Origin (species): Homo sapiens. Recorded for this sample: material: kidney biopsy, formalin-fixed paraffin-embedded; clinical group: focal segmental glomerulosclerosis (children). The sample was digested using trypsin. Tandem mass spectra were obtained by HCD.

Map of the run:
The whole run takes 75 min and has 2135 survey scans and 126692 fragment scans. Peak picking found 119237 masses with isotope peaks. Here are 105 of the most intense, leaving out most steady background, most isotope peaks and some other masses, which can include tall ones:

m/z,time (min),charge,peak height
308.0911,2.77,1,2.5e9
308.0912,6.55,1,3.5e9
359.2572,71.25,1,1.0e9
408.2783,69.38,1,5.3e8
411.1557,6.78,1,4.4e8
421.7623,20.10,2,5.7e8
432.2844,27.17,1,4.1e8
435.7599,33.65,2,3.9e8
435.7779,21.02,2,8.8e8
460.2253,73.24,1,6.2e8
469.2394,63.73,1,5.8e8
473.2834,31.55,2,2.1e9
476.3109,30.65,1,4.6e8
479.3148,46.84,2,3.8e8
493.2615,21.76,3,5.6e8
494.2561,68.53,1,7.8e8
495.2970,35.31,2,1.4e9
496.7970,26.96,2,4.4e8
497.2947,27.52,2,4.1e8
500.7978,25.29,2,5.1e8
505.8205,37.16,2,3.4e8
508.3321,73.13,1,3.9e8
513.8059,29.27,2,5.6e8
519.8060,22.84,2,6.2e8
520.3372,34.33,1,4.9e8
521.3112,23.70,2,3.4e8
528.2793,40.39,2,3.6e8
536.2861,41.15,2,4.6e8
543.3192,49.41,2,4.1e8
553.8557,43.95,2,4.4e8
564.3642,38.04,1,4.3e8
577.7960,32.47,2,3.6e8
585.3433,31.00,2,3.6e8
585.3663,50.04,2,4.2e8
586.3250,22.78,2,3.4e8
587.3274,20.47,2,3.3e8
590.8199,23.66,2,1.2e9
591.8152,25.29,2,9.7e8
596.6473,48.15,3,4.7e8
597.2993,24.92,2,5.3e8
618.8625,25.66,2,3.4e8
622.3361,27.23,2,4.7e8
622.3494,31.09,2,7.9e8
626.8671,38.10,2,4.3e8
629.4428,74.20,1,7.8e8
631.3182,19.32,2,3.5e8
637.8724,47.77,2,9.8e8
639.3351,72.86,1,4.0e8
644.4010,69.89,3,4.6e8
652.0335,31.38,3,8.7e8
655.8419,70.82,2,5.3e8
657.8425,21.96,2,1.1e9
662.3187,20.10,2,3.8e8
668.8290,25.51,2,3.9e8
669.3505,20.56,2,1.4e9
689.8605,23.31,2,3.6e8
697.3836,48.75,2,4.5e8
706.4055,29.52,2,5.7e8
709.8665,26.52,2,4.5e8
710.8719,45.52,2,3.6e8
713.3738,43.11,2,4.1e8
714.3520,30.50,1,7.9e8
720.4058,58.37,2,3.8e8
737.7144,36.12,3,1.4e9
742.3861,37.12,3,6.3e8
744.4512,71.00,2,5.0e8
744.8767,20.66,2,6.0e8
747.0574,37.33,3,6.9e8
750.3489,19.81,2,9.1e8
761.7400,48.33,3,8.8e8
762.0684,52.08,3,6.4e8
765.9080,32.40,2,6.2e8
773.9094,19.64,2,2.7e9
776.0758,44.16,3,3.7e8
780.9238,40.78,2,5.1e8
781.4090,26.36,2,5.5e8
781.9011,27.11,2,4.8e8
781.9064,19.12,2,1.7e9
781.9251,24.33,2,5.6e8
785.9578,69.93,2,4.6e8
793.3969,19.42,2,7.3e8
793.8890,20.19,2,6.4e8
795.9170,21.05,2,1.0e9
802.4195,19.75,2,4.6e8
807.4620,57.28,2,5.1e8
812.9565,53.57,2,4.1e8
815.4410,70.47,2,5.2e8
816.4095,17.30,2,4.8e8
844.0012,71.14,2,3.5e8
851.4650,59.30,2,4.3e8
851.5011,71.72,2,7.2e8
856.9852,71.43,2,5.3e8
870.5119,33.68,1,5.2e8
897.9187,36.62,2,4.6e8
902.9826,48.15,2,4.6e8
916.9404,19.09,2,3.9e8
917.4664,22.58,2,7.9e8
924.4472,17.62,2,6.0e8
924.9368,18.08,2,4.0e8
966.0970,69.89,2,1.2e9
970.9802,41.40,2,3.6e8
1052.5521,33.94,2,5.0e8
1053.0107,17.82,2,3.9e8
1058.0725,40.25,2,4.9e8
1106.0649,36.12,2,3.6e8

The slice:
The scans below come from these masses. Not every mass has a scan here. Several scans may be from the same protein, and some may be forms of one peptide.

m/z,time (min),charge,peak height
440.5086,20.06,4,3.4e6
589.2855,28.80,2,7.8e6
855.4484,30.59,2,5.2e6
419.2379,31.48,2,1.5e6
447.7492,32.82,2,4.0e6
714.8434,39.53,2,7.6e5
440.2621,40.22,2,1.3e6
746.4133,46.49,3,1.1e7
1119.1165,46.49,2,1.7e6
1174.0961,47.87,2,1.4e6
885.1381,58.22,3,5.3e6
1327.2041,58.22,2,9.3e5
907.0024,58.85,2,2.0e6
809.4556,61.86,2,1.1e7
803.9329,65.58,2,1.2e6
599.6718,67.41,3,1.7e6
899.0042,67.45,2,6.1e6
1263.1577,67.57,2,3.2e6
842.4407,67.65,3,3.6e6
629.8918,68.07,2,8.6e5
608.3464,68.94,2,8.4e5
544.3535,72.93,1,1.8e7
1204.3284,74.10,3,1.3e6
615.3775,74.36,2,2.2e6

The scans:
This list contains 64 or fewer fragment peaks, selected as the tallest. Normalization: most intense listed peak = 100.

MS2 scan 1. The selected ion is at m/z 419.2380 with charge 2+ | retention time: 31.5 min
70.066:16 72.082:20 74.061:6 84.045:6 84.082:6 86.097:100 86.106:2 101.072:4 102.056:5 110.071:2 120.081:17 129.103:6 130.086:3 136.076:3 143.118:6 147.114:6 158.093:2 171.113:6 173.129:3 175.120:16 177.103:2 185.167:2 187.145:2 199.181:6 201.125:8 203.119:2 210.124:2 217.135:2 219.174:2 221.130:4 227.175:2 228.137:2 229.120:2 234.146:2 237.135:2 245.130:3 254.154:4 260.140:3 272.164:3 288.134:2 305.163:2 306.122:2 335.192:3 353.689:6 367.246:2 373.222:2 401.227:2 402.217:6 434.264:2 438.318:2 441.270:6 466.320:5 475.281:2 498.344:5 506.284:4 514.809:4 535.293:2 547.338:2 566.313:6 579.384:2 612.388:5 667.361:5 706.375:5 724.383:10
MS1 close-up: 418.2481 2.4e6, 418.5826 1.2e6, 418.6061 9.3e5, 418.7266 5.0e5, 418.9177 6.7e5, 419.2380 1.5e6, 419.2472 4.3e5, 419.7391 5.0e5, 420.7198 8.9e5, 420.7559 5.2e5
Top candidate: LGTFPFR - almost certain
Source protein: 4-hydroxy-2-oxoglutarate aldolase, mitochondrial (HOGA1, Q86XE5)
Fragment ions: 86.10 imm. L/I, 120.08 imm. F, 70.07 imm. P, 175.12 y1, 724.38 y6, 143.12 a2, 566.31 y4, 171.11 b2, 402.22 y3-NH3, 74.06 imm. T, 353.69 y6-H2O(2+), 667.36 y5, 706.38 y6-H2O, 254.15 b3-H2O, 272.16 b3, 245.13 int(FP), 401.23 b4-H2O, 217.14 int(FP-CO), 305.16 y2-NH3, 158.09 y1-NH3

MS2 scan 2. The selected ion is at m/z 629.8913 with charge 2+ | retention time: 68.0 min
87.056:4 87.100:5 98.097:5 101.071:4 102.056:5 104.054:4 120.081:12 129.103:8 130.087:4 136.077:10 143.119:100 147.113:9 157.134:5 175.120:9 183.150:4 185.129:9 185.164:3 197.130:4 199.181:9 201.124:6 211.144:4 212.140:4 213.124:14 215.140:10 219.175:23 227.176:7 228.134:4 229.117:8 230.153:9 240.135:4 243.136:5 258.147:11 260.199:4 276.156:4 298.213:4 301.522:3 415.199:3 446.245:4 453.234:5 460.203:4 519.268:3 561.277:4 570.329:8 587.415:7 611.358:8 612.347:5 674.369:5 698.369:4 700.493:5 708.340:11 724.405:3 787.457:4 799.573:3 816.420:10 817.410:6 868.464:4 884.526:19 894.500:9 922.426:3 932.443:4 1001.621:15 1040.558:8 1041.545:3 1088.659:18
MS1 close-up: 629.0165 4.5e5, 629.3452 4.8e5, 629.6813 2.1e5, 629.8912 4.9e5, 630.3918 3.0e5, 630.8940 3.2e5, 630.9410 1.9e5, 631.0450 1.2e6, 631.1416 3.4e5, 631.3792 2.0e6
Top candidate: [+57.0215]-LSSDVLTLLIK - highly likely
Source protein: Lon protease homolog, mitochondrial (LONP1, P36776)
Fragment ions: 143.12 a1, 1088.66 y10, 1001.62 y9, 258.15 b2, 230.15 a2, 147.11 y1, 129.10 y1-H2O, 587.42 y5, 700.49 y6, 130.09 y1-NH3, 260.20 y2, 460.20 b4, 868.46 b8-H2O, 240.14 b2-H2O, 799.57 y7

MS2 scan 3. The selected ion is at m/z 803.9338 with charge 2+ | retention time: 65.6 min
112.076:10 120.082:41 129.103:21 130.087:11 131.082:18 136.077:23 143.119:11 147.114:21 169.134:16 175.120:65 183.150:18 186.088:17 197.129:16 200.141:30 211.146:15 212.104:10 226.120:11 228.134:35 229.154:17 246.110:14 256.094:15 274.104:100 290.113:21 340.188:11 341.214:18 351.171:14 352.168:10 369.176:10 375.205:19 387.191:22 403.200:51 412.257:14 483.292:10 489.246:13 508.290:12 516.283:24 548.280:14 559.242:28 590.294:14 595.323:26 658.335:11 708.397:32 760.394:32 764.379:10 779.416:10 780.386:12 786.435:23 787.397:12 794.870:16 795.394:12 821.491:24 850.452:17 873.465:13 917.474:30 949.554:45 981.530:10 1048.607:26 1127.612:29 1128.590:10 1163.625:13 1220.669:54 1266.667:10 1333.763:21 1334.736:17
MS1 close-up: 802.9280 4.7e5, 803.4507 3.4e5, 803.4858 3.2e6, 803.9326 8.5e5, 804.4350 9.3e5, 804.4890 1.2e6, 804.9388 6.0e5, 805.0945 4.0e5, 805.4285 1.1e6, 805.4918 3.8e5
Top candidate: [+57.0215]-TDIGDVQILSSFVR - more likely than not or TD[+57.0215]IGDVQILSSFVR - less likely
Source protein: Peroxisomal sarcosine oxidase (PIPOX, Q9P0Z9), if the peptide is right
Fragment ions under the best match: 274.10 b2, 175.12 y1, 1220.67 y11, 949.55 y8, 120.08 imm. F, 228.13 int(VQ), 708.40 y6, 200.14 int(VQ-CO), 559.24 b5, 595.32 y5, 1048.61 y9, 821.49 y7, 387.19 b3, 1333.76 y12, 131.08 a1, 256.09 b2-H2O, 246.11 a2, 508.29 y4, 369.18 b3-H2O

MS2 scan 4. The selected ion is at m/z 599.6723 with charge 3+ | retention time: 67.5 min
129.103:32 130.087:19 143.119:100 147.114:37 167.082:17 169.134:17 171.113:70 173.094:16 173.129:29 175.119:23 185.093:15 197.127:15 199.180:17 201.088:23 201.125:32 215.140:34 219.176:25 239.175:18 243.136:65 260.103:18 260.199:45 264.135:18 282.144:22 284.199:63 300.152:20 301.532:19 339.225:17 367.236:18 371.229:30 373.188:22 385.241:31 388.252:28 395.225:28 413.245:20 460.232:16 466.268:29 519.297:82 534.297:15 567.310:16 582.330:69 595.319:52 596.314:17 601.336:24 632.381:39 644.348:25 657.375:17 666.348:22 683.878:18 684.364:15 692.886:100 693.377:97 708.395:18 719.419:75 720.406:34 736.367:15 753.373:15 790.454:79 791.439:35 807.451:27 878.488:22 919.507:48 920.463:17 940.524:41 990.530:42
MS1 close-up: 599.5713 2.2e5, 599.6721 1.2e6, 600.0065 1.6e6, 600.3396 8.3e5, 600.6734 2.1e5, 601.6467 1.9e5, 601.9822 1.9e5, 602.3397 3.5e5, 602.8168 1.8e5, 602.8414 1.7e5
Top candidate: GLLEPPSLAEASLMQLK - almost certain
Source protein: Hydroxyproline dehydrogenase (PRODH2, Q9UF12)
Fragment ions: 692.89 y13(2+), 143.12 a2, 519.30 y4, 790.45 y7, 719.42 y6, 171.11 b2, 243.14 int(LE), 284.20 b3, 919.51 y8, 260.20 y2, 990.53 y9, 632.38 y5, 147.11 y1, 215.14 int(LE-CO), 129.10 y1-H2O, 201.13 int(SL), 371.23 y3-NH3, 173.13 int(SL-CO), 466.27 int(PPSLA), 395.23 b4-H2O, 388.25 y3, 807.45 b8, 644.35 y12(2+), 201.09 int(AE), 878.49 b9, 282.14 int(PPS), 413.25 b4, 130.09 y1-NH3, 683.88 y13-H2O(2+), 264.14 int(PPS-H2O), 167.08 int(PS-H2O), 173.09 int(AE-CO), 684.36 y13-NH3(2+), 185.09 int(PS)

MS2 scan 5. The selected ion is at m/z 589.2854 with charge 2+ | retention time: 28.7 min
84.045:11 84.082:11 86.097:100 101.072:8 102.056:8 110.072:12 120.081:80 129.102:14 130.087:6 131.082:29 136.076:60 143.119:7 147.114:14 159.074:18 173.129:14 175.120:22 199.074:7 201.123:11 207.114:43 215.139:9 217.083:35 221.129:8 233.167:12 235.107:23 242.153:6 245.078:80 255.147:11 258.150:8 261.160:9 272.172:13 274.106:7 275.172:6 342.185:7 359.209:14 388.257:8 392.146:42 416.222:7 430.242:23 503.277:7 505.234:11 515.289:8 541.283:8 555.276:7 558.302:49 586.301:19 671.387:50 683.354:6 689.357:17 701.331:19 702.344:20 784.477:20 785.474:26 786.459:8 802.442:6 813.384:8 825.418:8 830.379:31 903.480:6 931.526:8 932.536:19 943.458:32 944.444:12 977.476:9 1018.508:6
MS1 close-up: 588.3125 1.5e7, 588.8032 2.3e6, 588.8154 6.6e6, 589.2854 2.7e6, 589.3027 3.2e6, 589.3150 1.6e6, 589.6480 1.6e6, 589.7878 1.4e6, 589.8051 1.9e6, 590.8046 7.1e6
Top candidate: AYLEDFYTR - almost certain
Source protein: Peroxisomal sarcosine oxidase (PIPOX, Q9P0Z9)
Fragment ions: 86.10 imm. L/I, 120.08 imm. F, 136.08 imm. Y, 207.11 a2, 943.46 y7, 830.38 y6, 235.11 b2, 175.12 y1, 701.33 y5, 586.30 y4, 84.05 imm. E-H2O, 102.06 imm. E
Probably mixed in: DEFLIQASPR/2 at m/z 588.31, with 245.08 b2, 272.17 y2, 359.21 y3, 392.15 b3, 430.24 y4, 505.23 b4, 558.30 y5, 671.39 y6, 784.48 y7

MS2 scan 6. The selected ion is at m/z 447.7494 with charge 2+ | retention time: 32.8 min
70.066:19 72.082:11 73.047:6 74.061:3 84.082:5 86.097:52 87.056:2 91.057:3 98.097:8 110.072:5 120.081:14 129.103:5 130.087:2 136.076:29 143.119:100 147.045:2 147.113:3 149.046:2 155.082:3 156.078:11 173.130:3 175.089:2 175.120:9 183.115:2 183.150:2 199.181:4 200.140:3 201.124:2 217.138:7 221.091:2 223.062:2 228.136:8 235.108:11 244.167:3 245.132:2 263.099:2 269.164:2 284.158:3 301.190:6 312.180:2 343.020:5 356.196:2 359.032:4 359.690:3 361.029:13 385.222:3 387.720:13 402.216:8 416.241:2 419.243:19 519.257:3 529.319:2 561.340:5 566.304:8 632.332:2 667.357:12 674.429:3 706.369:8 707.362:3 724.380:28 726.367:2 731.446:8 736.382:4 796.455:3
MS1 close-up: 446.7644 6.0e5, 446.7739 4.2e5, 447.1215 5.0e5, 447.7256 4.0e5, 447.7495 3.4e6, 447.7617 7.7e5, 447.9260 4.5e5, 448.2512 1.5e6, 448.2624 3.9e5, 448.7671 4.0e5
Against scan 1, this peptide measures about 57.02 Da heavier. Shared peaks include that scan's y1, y4, y5 and y6. Moved by the same mass: that scan's b2 to 228.14.
Top candidate: [+57.0215]-LGTFPFR - highly likely
Source protein: 4-hydroxy-2-oxoglutarate aldolase, mitochondrial (HOGA1, Q86XE5)
Fragment ions: 143.12 a1, 86.10 imm. L/I, 724.38 y6, 70.07 imm. P, 419.24 y3, 120.08 imm. F, 667.36 y5, 175.12 y1, 566.30 y4, 706.37 y6-H2O, 402.22 y3-NH3, 228.14 b2, 301.19 a3, 74.06 imm. T, 707.36 y6-NH3, 200.14 a2, 245.13 int(FP)

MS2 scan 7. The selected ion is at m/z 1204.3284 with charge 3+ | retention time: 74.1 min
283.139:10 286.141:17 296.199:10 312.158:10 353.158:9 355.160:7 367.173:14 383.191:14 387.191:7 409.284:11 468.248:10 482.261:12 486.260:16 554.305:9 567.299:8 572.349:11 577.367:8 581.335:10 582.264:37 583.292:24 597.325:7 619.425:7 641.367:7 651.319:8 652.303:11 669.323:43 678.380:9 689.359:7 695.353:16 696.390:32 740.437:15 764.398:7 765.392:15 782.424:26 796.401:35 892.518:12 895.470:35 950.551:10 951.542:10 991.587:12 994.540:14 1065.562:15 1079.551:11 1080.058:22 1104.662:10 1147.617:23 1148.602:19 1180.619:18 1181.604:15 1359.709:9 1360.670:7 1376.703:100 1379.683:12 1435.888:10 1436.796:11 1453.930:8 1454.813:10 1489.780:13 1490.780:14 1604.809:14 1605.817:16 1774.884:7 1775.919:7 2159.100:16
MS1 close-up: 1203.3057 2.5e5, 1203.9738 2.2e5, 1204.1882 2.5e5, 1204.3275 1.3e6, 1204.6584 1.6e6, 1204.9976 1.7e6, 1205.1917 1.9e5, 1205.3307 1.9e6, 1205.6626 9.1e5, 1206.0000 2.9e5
Top candidate: VADLSPIPVVLYSVPANTGLDLPVDAVVTLSQHPN - almost certain
Source protein: 4-hydroxy-2-oxoglutarate aldolase, mitochondrial (HOGA1, Q86XE5)
Fragment ions: 1376.70 y13, 582.26 y5, 796.40 y7, 895.47 y8, 696.39 b7, 1147.62 y33(3+), 1080.06 y21(2+) iso1, 1180.62 y11, 286.14 b3, 1605.82 y15 iso1, 486.26 b5, 695.35 y6, 1065.56 y10, 367.17 y3, 383.19 int(PVDA), 994.54 y9, 1604.81 y15, 1490.78 y14 iso1, 1489.78 y14, 482.26 int(PVDAV), 991.59 b10, 892.52 b9, 572.35 int(PVVLY), 1079.55 y21(2+), 409.28 int(IPVV), 296.20 int(PVV), 468.25 b5-H2O, 312.16 int(PVD), 581.34 int(PVDAVV), 283.14 int(PAN), 1104.66 b11, 678.38 b7-H2O, 353.16 int(SQH), 1359.71 y13-NH3, 387.19 int(ADLS)

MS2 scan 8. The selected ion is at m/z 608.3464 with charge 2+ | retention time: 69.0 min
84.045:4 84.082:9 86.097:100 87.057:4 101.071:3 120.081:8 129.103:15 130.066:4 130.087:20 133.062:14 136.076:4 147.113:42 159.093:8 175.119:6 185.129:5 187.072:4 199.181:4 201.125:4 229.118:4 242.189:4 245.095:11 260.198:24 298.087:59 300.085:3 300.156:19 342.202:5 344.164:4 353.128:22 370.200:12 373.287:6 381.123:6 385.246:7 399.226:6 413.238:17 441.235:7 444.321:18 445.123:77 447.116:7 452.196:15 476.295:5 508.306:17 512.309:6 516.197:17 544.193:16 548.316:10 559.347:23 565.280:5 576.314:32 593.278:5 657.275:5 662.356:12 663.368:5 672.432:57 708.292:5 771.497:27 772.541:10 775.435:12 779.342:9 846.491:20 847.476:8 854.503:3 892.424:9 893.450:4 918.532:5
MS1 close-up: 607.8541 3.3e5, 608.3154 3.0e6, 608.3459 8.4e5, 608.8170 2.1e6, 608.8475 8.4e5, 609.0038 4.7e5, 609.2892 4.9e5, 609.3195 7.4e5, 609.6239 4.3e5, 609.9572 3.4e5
Top candidate: [+27.9949]-DIIALNPLYR - less likely
Source protein: Lon protease homolog, mitochondrial (LONP1, P36776), if the peptide is right
Fragment ions: 86.10 imm. L/I, 846.49 y7, 413.24 a4, 370.20 b3, 775.44 y6, 662.36 y5, 548.32 y4, 441.24 b4, 175.12 y1, 342.20 a3, 136.08 imm. Y, 229.12 a2, 87.06 imm. N

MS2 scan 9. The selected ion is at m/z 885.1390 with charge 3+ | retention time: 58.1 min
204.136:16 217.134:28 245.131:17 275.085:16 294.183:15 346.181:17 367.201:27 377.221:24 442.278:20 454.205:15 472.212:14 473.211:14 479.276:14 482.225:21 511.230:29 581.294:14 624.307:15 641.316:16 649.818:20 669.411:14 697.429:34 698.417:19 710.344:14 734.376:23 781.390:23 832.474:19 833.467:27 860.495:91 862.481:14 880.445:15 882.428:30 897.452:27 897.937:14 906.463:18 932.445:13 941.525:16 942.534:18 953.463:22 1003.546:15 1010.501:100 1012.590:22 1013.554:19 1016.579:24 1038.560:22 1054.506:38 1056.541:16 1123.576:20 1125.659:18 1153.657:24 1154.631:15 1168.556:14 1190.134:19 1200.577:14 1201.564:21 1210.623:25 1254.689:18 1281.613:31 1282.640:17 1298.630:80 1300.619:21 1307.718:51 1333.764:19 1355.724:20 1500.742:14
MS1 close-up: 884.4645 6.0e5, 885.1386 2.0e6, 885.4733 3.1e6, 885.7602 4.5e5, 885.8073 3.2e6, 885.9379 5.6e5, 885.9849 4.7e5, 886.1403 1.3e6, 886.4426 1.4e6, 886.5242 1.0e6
Top candidate: KVDIAGIYPPVTTPFTATAEVDYGK - almost certain
Source protein: 4-hydroxy-2-oxoglutarate aldolase, mitochondrial (HOGA1, Q86XE5)
Fragment ions: 860.50 b8, 1298.63 y12, 1054.51 y10, 697.43 b7, 1281.61 y12-NH3, 882.43 y8, 367.20 y3, 897.45 y17(2+), 1153.66 b11, 953.46 y9, 1201.56 y11, 482.23 y4, 649.82 y12(2+), 1254.69 b12, 641.32 y12-NH3(2+), 204.14 y2, 294.18 int(PPV), 1500.74 y14, 710.34 y6, 581.29 y5, 479.28 b9(2+)

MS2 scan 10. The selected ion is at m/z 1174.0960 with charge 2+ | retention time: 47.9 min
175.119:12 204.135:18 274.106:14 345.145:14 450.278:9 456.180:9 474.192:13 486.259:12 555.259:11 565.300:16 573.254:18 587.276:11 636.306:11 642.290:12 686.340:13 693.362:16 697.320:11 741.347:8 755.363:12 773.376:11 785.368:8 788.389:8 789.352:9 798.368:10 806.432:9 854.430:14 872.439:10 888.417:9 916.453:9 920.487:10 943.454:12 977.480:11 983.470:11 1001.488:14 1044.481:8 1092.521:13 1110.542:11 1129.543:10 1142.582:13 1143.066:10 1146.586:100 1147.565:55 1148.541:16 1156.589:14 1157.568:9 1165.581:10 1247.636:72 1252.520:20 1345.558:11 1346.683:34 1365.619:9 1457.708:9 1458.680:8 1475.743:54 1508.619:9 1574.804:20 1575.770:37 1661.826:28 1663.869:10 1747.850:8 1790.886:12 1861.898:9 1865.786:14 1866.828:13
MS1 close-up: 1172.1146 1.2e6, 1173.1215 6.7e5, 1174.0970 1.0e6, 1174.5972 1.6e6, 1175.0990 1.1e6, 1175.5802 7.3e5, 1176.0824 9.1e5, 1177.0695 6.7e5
Top candidate: IVSGEAESVEVTPENLQDFVGK - almost certain
Source protein: Lon protease homolog, mitochondrial (LONP1, P36776)
Fragment ions: 1146.59 y10, 1247.64 y11, 1475.74 y13, 1346.68 y12, 1661.83 y15, 1574.80 y14, 204.14 y2, 693.36 y6, 565.30 y5, 854.43 b9-H2O, 274.11 int(SGE), 1001.49 b10, 345.15 int(SGEA), 686.34 b7, 486.26 b5, 1790.89 y16, 755.36 b8-H2O, 697.32 int(PENLQD), 983.47 b10-H2O, 773.38 b8, 920.49 y8, 872.44 b9, 1129.54 y10-NH3, 1165.58 precursor-NH3(2+), 1861.90 y17, 806.43 y7, 450.28 y4, 1457.71 y13-H2O

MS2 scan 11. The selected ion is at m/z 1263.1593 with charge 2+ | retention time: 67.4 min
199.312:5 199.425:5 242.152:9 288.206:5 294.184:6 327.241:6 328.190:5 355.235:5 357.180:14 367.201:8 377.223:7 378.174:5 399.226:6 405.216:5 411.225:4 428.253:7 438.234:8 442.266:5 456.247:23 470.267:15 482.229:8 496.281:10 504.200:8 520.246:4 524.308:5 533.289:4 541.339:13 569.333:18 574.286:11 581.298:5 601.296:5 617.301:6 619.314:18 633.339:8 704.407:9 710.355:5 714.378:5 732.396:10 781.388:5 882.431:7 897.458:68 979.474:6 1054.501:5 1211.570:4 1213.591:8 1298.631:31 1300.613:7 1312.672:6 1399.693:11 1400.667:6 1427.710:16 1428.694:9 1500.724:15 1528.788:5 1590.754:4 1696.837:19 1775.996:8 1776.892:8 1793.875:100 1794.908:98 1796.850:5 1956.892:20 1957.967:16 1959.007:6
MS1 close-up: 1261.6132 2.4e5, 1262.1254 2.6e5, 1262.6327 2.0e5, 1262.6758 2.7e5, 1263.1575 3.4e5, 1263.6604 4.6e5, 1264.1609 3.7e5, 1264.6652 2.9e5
Relative to scan 9, the neutral mass is about 128.09 Da lighter. Recurring here: scan 9's y3, y4, y5, y8, y10, y12, y14 and y17(2+). Shifted by that mass: that scan's b7 to 569.33 (b6 here), b8 to 732.40 (b7 here).
Top candidate: VDIAGIYPPVTTPFTATAEVDYGK - almost certain
Source protein: 4-hydroxy-2-oxoglutarate aldolase, mitochondrial (HOGA1, Q86XE5)
Fragment ions: 1793.88 y17, 897.46 y17(2+), 1298.63 y12, 456.25 b5, 1696.84 y16, 569.33 b6, 1500.72 y14, 357.18 int(DIAG), 541.34 a6, 1399.69 y13, 732.40 b7, 496.28 int(PPVTT), 242.15 int(IAG), 704.41 a7, 367.20 y3, 1776.89 y17-NH3, 438.23 b5-H2O, 482.23 y4, 882.43 y8, 428.25 a5, 294.18 int(PPV), 399.23 b4, 581.30 y5, 405.22 int(AGIY), 328.19 b3, 714.38 b7-H2O, 355.24 int(IAGI), 1054.50 y10, 781.39 y7

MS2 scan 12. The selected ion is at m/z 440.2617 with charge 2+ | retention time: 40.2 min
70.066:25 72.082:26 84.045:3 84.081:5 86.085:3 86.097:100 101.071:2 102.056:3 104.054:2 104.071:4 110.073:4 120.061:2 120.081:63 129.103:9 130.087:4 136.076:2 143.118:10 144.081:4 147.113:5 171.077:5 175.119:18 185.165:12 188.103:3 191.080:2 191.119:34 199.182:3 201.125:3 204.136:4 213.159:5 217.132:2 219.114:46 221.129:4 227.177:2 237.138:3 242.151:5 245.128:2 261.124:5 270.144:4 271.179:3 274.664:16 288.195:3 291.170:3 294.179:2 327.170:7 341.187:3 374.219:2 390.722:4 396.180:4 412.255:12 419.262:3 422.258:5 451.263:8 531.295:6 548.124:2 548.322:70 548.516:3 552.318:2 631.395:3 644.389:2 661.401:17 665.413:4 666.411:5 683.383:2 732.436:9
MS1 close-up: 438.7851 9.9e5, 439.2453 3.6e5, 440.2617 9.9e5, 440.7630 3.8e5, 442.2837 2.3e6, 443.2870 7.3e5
Top candidate: FALPYIR - almost certain
Source protein: Uroporphyrinogen decarboxylase (UROD, P06132)
Fragment ions: 86.10 imm. L/I, 548.32 y4, 120.08 imm. F, 219.11 b2, 191.12 a2, 70.07 imm. P, 175.12 y1, 661.40 y5, 274.66 y4(2+), 732.44 y6, 451.26 y3, 531.30 y4-NH3, 261.12 int(PY), 271.18 y2-NH3, 644.39 y5-NH3, 136.08 imm. Y

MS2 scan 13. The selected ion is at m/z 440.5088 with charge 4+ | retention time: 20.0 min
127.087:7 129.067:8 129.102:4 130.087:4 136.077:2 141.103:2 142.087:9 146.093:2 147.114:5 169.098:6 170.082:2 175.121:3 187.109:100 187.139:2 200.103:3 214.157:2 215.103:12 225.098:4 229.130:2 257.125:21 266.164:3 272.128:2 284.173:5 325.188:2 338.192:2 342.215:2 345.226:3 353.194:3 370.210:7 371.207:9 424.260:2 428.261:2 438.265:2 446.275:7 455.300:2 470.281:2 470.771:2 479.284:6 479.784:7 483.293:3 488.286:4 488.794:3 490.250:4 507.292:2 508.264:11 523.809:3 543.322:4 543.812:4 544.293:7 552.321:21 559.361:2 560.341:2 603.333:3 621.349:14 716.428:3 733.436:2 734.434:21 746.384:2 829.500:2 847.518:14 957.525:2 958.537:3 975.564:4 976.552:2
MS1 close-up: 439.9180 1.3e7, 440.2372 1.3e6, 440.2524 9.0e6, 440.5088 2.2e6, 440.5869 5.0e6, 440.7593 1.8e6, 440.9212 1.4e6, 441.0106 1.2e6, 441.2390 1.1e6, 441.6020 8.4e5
Top candidate: not identified

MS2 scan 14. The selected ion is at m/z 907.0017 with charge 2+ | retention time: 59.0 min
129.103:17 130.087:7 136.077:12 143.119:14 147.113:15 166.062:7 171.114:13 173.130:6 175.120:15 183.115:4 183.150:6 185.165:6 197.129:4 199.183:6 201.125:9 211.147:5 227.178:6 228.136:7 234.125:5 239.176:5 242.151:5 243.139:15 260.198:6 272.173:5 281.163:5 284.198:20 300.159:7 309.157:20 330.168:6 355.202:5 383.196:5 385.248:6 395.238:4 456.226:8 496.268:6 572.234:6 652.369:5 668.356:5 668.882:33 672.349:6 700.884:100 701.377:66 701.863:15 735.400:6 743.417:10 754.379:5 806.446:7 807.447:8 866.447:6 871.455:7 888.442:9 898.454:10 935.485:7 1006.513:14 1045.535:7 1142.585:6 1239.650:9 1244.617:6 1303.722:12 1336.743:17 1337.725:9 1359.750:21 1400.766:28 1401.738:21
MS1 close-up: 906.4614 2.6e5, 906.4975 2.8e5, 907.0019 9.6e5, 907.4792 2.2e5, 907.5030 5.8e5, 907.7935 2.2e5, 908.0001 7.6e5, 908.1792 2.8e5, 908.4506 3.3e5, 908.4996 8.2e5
Compared with scan 4, this peptide measures about 15.99 Da heavier. The peaks in common include that scan's b2, b3, b8, y1 and y2. Shifted by that mass, divided by the ion's charge: scan 4's y6 to 735.40, y7 to 806.45, y8 to 935.49, y9 to 1006.51, y13(2+) to 700.88.
Top candidate: GLLEPPSLAEASLM[+15.9949]QLK - almost certain
Source protein: Hydroxyproline dehydrogenase (PRODH2, Q9UF12)
Fragment ions: 700.88 y13(2+), 668.88 y13-CH4SO(2+), 1400.77 y13, 284.20 b3, 1336.74 y13-CH4SO, 129.10 y1-H2O, 147.11 y1, 143.12 a2, 1006.51 y9, 171.11 b2, 807.45 b8, 935.49 y8, 130.09 y1-NH3, 806.45 y7, 735.40 y6, 260.20 y2

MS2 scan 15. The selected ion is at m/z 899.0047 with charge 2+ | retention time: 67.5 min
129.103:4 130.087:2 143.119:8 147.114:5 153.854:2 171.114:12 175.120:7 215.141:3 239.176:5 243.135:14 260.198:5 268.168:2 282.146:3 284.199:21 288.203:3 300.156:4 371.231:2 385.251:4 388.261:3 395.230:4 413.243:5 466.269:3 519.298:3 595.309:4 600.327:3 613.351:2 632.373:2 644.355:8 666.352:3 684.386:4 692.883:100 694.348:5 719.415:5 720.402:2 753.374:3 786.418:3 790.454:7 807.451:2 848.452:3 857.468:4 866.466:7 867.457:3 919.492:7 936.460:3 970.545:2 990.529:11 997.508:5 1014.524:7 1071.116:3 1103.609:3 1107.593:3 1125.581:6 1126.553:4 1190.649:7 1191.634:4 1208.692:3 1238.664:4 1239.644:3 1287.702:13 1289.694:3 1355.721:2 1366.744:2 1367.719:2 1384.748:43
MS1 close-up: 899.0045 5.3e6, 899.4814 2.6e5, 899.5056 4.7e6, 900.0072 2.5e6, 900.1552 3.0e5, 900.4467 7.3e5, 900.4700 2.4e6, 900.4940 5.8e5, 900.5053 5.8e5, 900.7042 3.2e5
Same neutral mass as scan 4, in a different charge state and at about the same time. The peaks in common include scan 4's y4, y5, y6, y7, y8, y9, y12(2+) and y13(2+).
Top candidate: GLLEPPSLAEASLMQLK - almost certain
Source protein: Hydroxyproline dehydrogenase (PRODH2, Q9UF12)
Fragment ions: 692.88 y13(2+), 1384.75 y13, 284.20 b3, 243.14 int(LE), 1287.70 y12, 171.11 b2, 990.53 y9, 644.36 y12(2+), 143.12 a2, 919.49 y8, 1190.65 y11, 790.45 y7, 719.42 y6, 147.11 y1, 260.20 y2, 413.24 b4, 395.23 b4-H2O, 595.31 int(PPSLAE), 129.10 y1-H2O, 282.15 int(PPS), 466.27 int(PPSLA), 519.30 y4, 1103.61 y10, 388.26 y3, 215.14 int(LE-CO), 1367.72 y13-NH3, 130.09 y1-NH3, 632.37 y5, 371.23 y3-NH3, 1366.74 y13-H2O, 807.45 b8

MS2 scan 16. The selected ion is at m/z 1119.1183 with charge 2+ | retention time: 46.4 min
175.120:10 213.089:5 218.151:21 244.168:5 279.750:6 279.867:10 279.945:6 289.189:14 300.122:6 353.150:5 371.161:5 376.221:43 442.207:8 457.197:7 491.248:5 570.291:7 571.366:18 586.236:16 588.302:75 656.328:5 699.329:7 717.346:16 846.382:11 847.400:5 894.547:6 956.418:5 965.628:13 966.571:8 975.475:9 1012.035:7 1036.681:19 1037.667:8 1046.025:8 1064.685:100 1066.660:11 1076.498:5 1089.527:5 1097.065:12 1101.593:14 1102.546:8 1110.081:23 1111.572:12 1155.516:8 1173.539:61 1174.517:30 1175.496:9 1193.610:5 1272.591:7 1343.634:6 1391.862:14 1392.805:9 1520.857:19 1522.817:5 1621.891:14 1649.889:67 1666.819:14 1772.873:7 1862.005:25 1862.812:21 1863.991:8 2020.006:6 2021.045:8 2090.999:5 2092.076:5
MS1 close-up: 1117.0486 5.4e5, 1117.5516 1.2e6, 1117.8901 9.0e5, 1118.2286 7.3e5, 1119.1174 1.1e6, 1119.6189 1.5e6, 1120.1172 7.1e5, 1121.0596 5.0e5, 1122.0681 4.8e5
Top candidate: TLSLRPLLAVPTEEEPDSAAK - almost certain
Source protein: Hydroxyproline dehydrogenase (PRODH2, Q9UF12)
Fragment ions: 1064.69 b10, 588.30 y6, 1649.89 b15, 1173.54 y11, 376.22 y4, 1862.01 b17, 1110.08 precursor-H2O(2+), 218.15 y2, 1520.86 b14, 571.37 b5, 717.35 y7, 586.24 int(PTEEE), 289.19 y3, 965.63 b9, 846.38 y8, 1155.52 y11-H2O, 699.33 y7-H2O, 457.20 int(PTEE), 1012.04 y19(2+), 1272.59 y12, 570.29 y6-H2O, 1343.63 y13, 300.12 int(PDS), 371.16 int(PDSA), 213.09 int(PD), 1076.50 y10, 491.25 y5

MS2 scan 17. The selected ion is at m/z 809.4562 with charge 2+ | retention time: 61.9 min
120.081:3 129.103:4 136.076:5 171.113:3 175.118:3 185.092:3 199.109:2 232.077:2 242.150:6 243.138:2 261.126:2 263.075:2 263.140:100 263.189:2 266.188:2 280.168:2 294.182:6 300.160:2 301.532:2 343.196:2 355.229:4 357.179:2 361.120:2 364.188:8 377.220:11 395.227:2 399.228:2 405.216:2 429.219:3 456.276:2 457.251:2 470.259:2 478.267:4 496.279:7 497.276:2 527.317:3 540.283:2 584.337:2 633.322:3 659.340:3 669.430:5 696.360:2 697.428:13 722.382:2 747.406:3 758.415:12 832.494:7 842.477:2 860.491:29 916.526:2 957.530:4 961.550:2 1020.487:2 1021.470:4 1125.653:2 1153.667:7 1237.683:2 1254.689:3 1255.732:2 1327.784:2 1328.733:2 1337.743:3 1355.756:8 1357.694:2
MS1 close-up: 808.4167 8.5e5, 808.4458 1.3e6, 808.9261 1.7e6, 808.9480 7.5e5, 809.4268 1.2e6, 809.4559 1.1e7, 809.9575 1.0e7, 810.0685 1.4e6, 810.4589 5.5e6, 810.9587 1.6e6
Relative to scan 9, this peptide measures about 1035.50 Da lighter. Shared peaks include that scan's b7, b8, b11 and b12. Shifted by that mass: scan 9's y12 to 263.14 (y2 here).
Top candidate: KVDIAGIYPPVTTPF - almost certain
Source protein: 4-hydroxy-2-oxoglutarate aldolase, mitochondrial (HOGA1, Q86XE5)
Fragment ions: 263.14 y2, 860.49 b8, 697.43 b7, 758.42 y7, 1355.76 b13, 364.19 y3, 1153.67 b11, 832.49 a8, 496.28 int(PPVTT), 294.18 int(PPV), 242.15 int(IAG), 669.43 a7, 136.08 imm. Y, 957.53 b9, 527.32 b5, 171.11 int(GI), 1254.69 b12, 120.08 imm. F, 1337.74 b13-H2O, 357.18 int(DIAG), 842.48 b8-H2O, 470.26 b9-H2O(2+), 199.11 int(TP), 395.23 int(PPVT), 343.20 b3, 584.34 b6, 456.28 b4, 261.13 int(YP), 1237.68 b12-NH3, 405.22 int(AGIY)

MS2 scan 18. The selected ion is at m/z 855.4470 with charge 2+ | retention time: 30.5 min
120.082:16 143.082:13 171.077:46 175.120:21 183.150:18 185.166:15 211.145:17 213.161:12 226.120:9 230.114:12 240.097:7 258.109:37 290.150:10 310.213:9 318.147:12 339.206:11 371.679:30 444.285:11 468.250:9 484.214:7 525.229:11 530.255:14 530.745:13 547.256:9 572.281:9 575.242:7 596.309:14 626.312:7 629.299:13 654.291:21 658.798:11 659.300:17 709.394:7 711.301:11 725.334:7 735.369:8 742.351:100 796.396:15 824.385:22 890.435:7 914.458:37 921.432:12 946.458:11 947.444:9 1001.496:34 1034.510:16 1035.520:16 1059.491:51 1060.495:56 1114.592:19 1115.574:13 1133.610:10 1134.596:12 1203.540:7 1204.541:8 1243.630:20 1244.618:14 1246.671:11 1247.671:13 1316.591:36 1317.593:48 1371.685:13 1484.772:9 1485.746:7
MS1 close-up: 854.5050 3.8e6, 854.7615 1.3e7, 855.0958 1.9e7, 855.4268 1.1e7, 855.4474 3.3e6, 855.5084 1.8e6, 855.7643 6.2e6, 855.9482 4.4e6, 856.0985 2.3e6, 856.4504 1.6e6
Top candidate: [+57.0215]-APLQELSPAEEEALR - more likely than not
Source protein: 4-hydroxy-2-oxoglutarate aldolase, mitochondrial (HOGA1, Q86XE5), if the peptide is right
Fragment ions: 914.46 y8, 1001.50 y9, 175.12 y1, 1243.63 y11, 1114.59 y10, 596.31 b5, 1371.69 y12, 339.21 b3, 1484.77 y13, 226.12 b2, 709.39 b6

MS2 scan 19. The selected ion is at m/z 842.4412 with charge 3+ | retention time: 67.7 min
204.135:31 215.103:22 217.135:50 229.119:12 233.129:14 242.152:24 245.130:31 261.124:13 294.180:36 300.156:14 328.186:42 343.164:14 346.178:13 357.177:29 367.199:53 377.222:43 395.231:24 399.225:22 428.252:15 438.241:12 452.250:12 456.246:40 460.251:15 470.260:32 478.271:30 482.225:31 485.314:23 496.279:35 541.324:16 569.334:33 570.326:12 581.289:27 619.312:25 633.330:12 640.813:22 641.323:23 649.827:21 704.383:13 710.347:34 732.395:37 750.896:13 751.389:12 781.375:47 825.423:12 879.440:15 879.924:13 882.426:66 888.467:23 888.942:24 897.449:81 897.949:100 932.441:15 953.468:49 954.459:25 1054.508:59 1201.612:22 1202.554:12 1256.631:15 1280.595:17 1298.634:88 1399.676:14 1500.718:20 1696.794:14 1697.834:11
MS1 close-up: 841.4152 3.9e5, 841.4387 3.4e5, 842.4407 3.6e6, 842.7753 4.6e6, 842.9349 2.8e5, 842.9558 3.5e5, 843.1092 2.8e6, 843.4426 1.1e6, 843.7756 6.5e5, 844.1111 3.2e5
Same neutral mass as scan 11, at another charge and at about the same time. Recurring here: scan 11's y5, y7, y8, y10, y12, y13, y14 and y17(2+).
Top candidate: VDIAGIYPPVTTPFTATAEVDYGK - almost certain
Source protein: 4-hydroxy-2-oxoglutarate aldolase, mitochondrial (HOGA1, Q86XE5)
Fragment ions: 897.95 y17(2+) iso1, 1298.63 y12, 897.45 y17(2+), 882.43 y8, 1054.51 y10, 367.20 y3, 217.14 int(PF-CO), 953.47 y9, 781.38 y7, 328.19 b3, 456.25 b5, 732.40 b7, 294.18 int(PPV), 496.28 int(PPVTT), 710.35 y6, 569.33 b6, 204.14 y2, 245.13 int(PF), 482.23 y4, 357.18 int(DIAG), 581.29 y5, 888.94 y17-NH3(2+), 242.15 int(IAG), 395.23 int(PPVT), 640.81 y12-H2O(2+), 215.10 b2, 399.23 b4, 649.83 y12(2+), 1500.72 y14, 428.25 a5, 233.13 int(YP-CO), 300.16 int(DIA), 1399.68 y13, 346.18 int(TPF), 261.12 int(YP), 438.24 b5-H2O, 229.12 int(DI)

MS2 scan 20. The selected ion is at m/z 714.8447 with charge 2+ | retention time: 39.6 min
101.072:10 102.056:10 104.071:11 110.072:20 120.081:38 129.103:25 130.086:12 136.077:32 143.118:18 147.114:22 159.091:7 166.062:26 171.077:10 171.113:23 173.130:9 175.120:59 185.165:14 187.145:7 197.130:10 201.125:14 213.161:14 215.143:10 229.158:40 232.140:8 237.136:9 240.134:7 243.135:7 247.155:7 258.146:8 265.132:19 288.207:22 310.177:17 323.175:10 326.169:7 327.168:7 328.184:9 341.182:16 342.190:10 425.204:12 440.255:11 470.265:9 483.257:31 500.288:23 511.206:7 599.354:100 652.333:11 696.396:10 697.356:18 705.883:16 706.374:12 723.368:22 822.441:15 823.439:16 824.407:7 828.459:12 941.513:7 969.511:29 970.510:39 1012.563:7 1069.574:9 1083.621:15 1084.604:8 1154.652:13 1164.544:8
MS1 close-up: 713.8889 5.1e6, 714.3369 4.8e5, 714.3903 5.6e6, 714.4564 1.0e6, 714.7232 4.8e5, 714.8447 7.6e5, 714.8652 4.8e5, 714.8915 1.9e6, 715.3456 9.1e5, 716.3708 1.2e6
Top candidate: [+27.9949]-HVMDVVDEELSK - less likely
Source protein: Lon protease homolog, mitochondrial (LONP1, P36776), if the peptide is right
Fragment ions: 166.06 b1, 129.10 y1-H2O, 147.11 y1, 110.07 imm. H, 265.13 b2, 130.09 y1-NH3, 102.06 imm. E, 237.14 a2, 1164.54 y10, 511.21 b4

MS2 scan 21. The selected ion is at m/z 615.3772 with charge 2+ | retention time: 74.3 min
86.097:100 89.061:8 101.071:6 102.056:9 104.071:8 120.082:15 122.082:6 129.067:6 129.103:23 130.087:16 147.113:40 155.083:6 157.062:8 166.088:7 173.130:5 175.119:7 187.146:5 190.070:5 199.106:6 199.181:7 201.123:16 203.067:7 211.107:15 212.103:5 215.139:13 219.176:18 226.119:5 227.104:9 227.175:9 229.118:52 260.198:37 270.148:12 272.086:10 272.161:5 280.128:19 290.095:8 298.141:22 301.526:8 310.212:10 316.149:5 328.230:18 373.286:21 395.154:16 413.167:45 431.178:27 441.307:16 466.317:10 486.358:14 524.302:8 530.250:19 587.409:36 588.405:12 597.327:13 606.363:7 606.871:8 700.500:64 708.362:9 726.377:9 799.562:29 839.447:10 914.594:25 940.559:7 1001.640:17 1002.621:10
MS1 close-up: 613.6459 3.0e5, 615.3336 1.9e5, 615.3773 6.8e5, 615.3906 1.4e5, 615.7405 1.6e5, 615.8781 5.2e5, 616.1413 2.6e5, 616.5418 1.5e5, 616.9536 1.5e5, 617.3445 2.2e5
Compared with scan 2, the neutral mass is about 29.03 Da lighter. Shared peaks include that scan's y1, y2, y5, y6, y7 and y9. Shifted by that mass: that scan's b2 to 229.12, b4 to 431.18.
Top candidate: [+27.9949]-LSSDVLTLLIK - highly likely
Source protein: Lon protease homolog, mitochondrial (LONP1, P36776)
Fragment ions: 86.10 imm. L/I, 700.50 y6, 229.12 b2, 413.17 b4-H2O, 147.11 y1, 260.20 y2, 587.41 y5, 799.56 y7, 431.18 b4, 914.59 y8, 129.10 y1-H2O, 298.14 b3-H2O, 373.29 y3, 530.25 b5, 1001.64 y9, 201.12 a2, 441.31 int(LTLL), 130.09 y1-NH3, 211.11 b2-H2O, 486.36 y4, 215.14 int(LT), 839.45 b8-H2O, 726.38 b7-H2O, 227.18 int(LL), 203.07 int(SD), 199.18 int(LL-CO), 606.36 precursor-H2O(2+), 187.15 int(LT-CO), 316.15 b3

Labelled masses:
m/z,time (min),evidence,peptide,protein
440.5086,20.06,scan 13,not assigned,-
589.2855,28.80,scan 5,AYLEDFYTR,PIPOX
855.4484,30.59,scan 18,[+57.0215]-APLQELSPAEEEALR (uncertain),"HOGA1, if the peptide is right"
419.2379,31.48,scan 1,LGTFPFR,HOGA1
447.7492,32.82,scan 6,[+57.0215]-LGTFPFR,HOGA1
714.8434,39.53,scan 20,[+27.9949]-HVMDVVDEELSK (only a guess),"LONP1, if the peptide is right"
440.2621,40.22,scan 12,FALPYIR,UROD
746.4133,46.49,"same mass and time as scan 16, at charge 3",TLSLRPLLAVPTEEEPDSAAK,PRODH2
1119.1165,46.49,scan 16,TLSLRPLLAVPTEEEPDSAAK,PRODH2
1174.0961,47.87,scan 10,IVSGEAESVEVTPENLQDFVGK,LONP1
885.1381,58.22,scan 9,KVDIAGIYPPVTTPFTATAEVDYGK,HOGA1
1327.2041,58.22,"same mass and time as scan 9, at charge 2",KVDIAGIYPPVTTPFTATAEVDYGK,HOGA1
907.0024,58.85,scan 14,GLLEPPSLAEASLM[+15.9949]QLK,PRODH2
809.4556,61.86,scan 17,KVDIAGIYPPVTTPF,HOGA1
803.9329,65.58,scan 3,[+57.0215]-TDIGDVQILSSFVR (uncertain),"PIPOX, if the peptide is right"
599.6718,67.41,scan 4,GLLEPPSLAEASLMQLK,PRODH2
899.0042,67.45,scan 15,GLLEPPSLAEASLMQLK,PRODH2
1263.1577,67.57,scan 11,VDIAGIYPPVTTPFTATAEVDYGK,HOGA1
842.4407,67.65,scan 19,VDIAGIYPPVTTPFTATAEVDYGK,HOGA1
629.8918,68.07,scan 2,[+57.0215]-LSSDVLTLLIK,LONP1
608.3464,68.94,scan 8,[+27.9949]-DIIALNPLYR (only a guess),"LONP1, if the peptide is right"
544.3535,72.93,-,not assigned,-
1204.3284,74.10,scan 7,VADLSPIPVVLYSVPANTGLDLPVDAVVTLSQHPN,HOGA1
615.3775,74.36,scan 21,[+27.9949]-LSSDVLTLLIK,LONP1

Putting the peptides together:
- Scans 1, 6, 7, 9, 11, 17 and 19: 5 peptides of 4-hydroxy-2-oxoglutarate aldolase, mitochondrial (HOGA1, Q86XE5). These scans cover residues 32-56, 64-70 and 157-191 of its 327 residues. Scan 18 may belong here too.
- Scans 2, 10 and 21: 2 peptides of Lon protease homolog, mitochondrial (LONP1, P36776). These scans cover residues 691-701 and 727-748 of its 959 residues. Scans 8 and 20 may belong here too.
- Scans 4, 14, 15 and 16: 2 peptides of Hydroxyproline dehydrogenase (PRODH2, Q9UF12). These scans cover residues 102-122 and 144-160 of its 460 residues.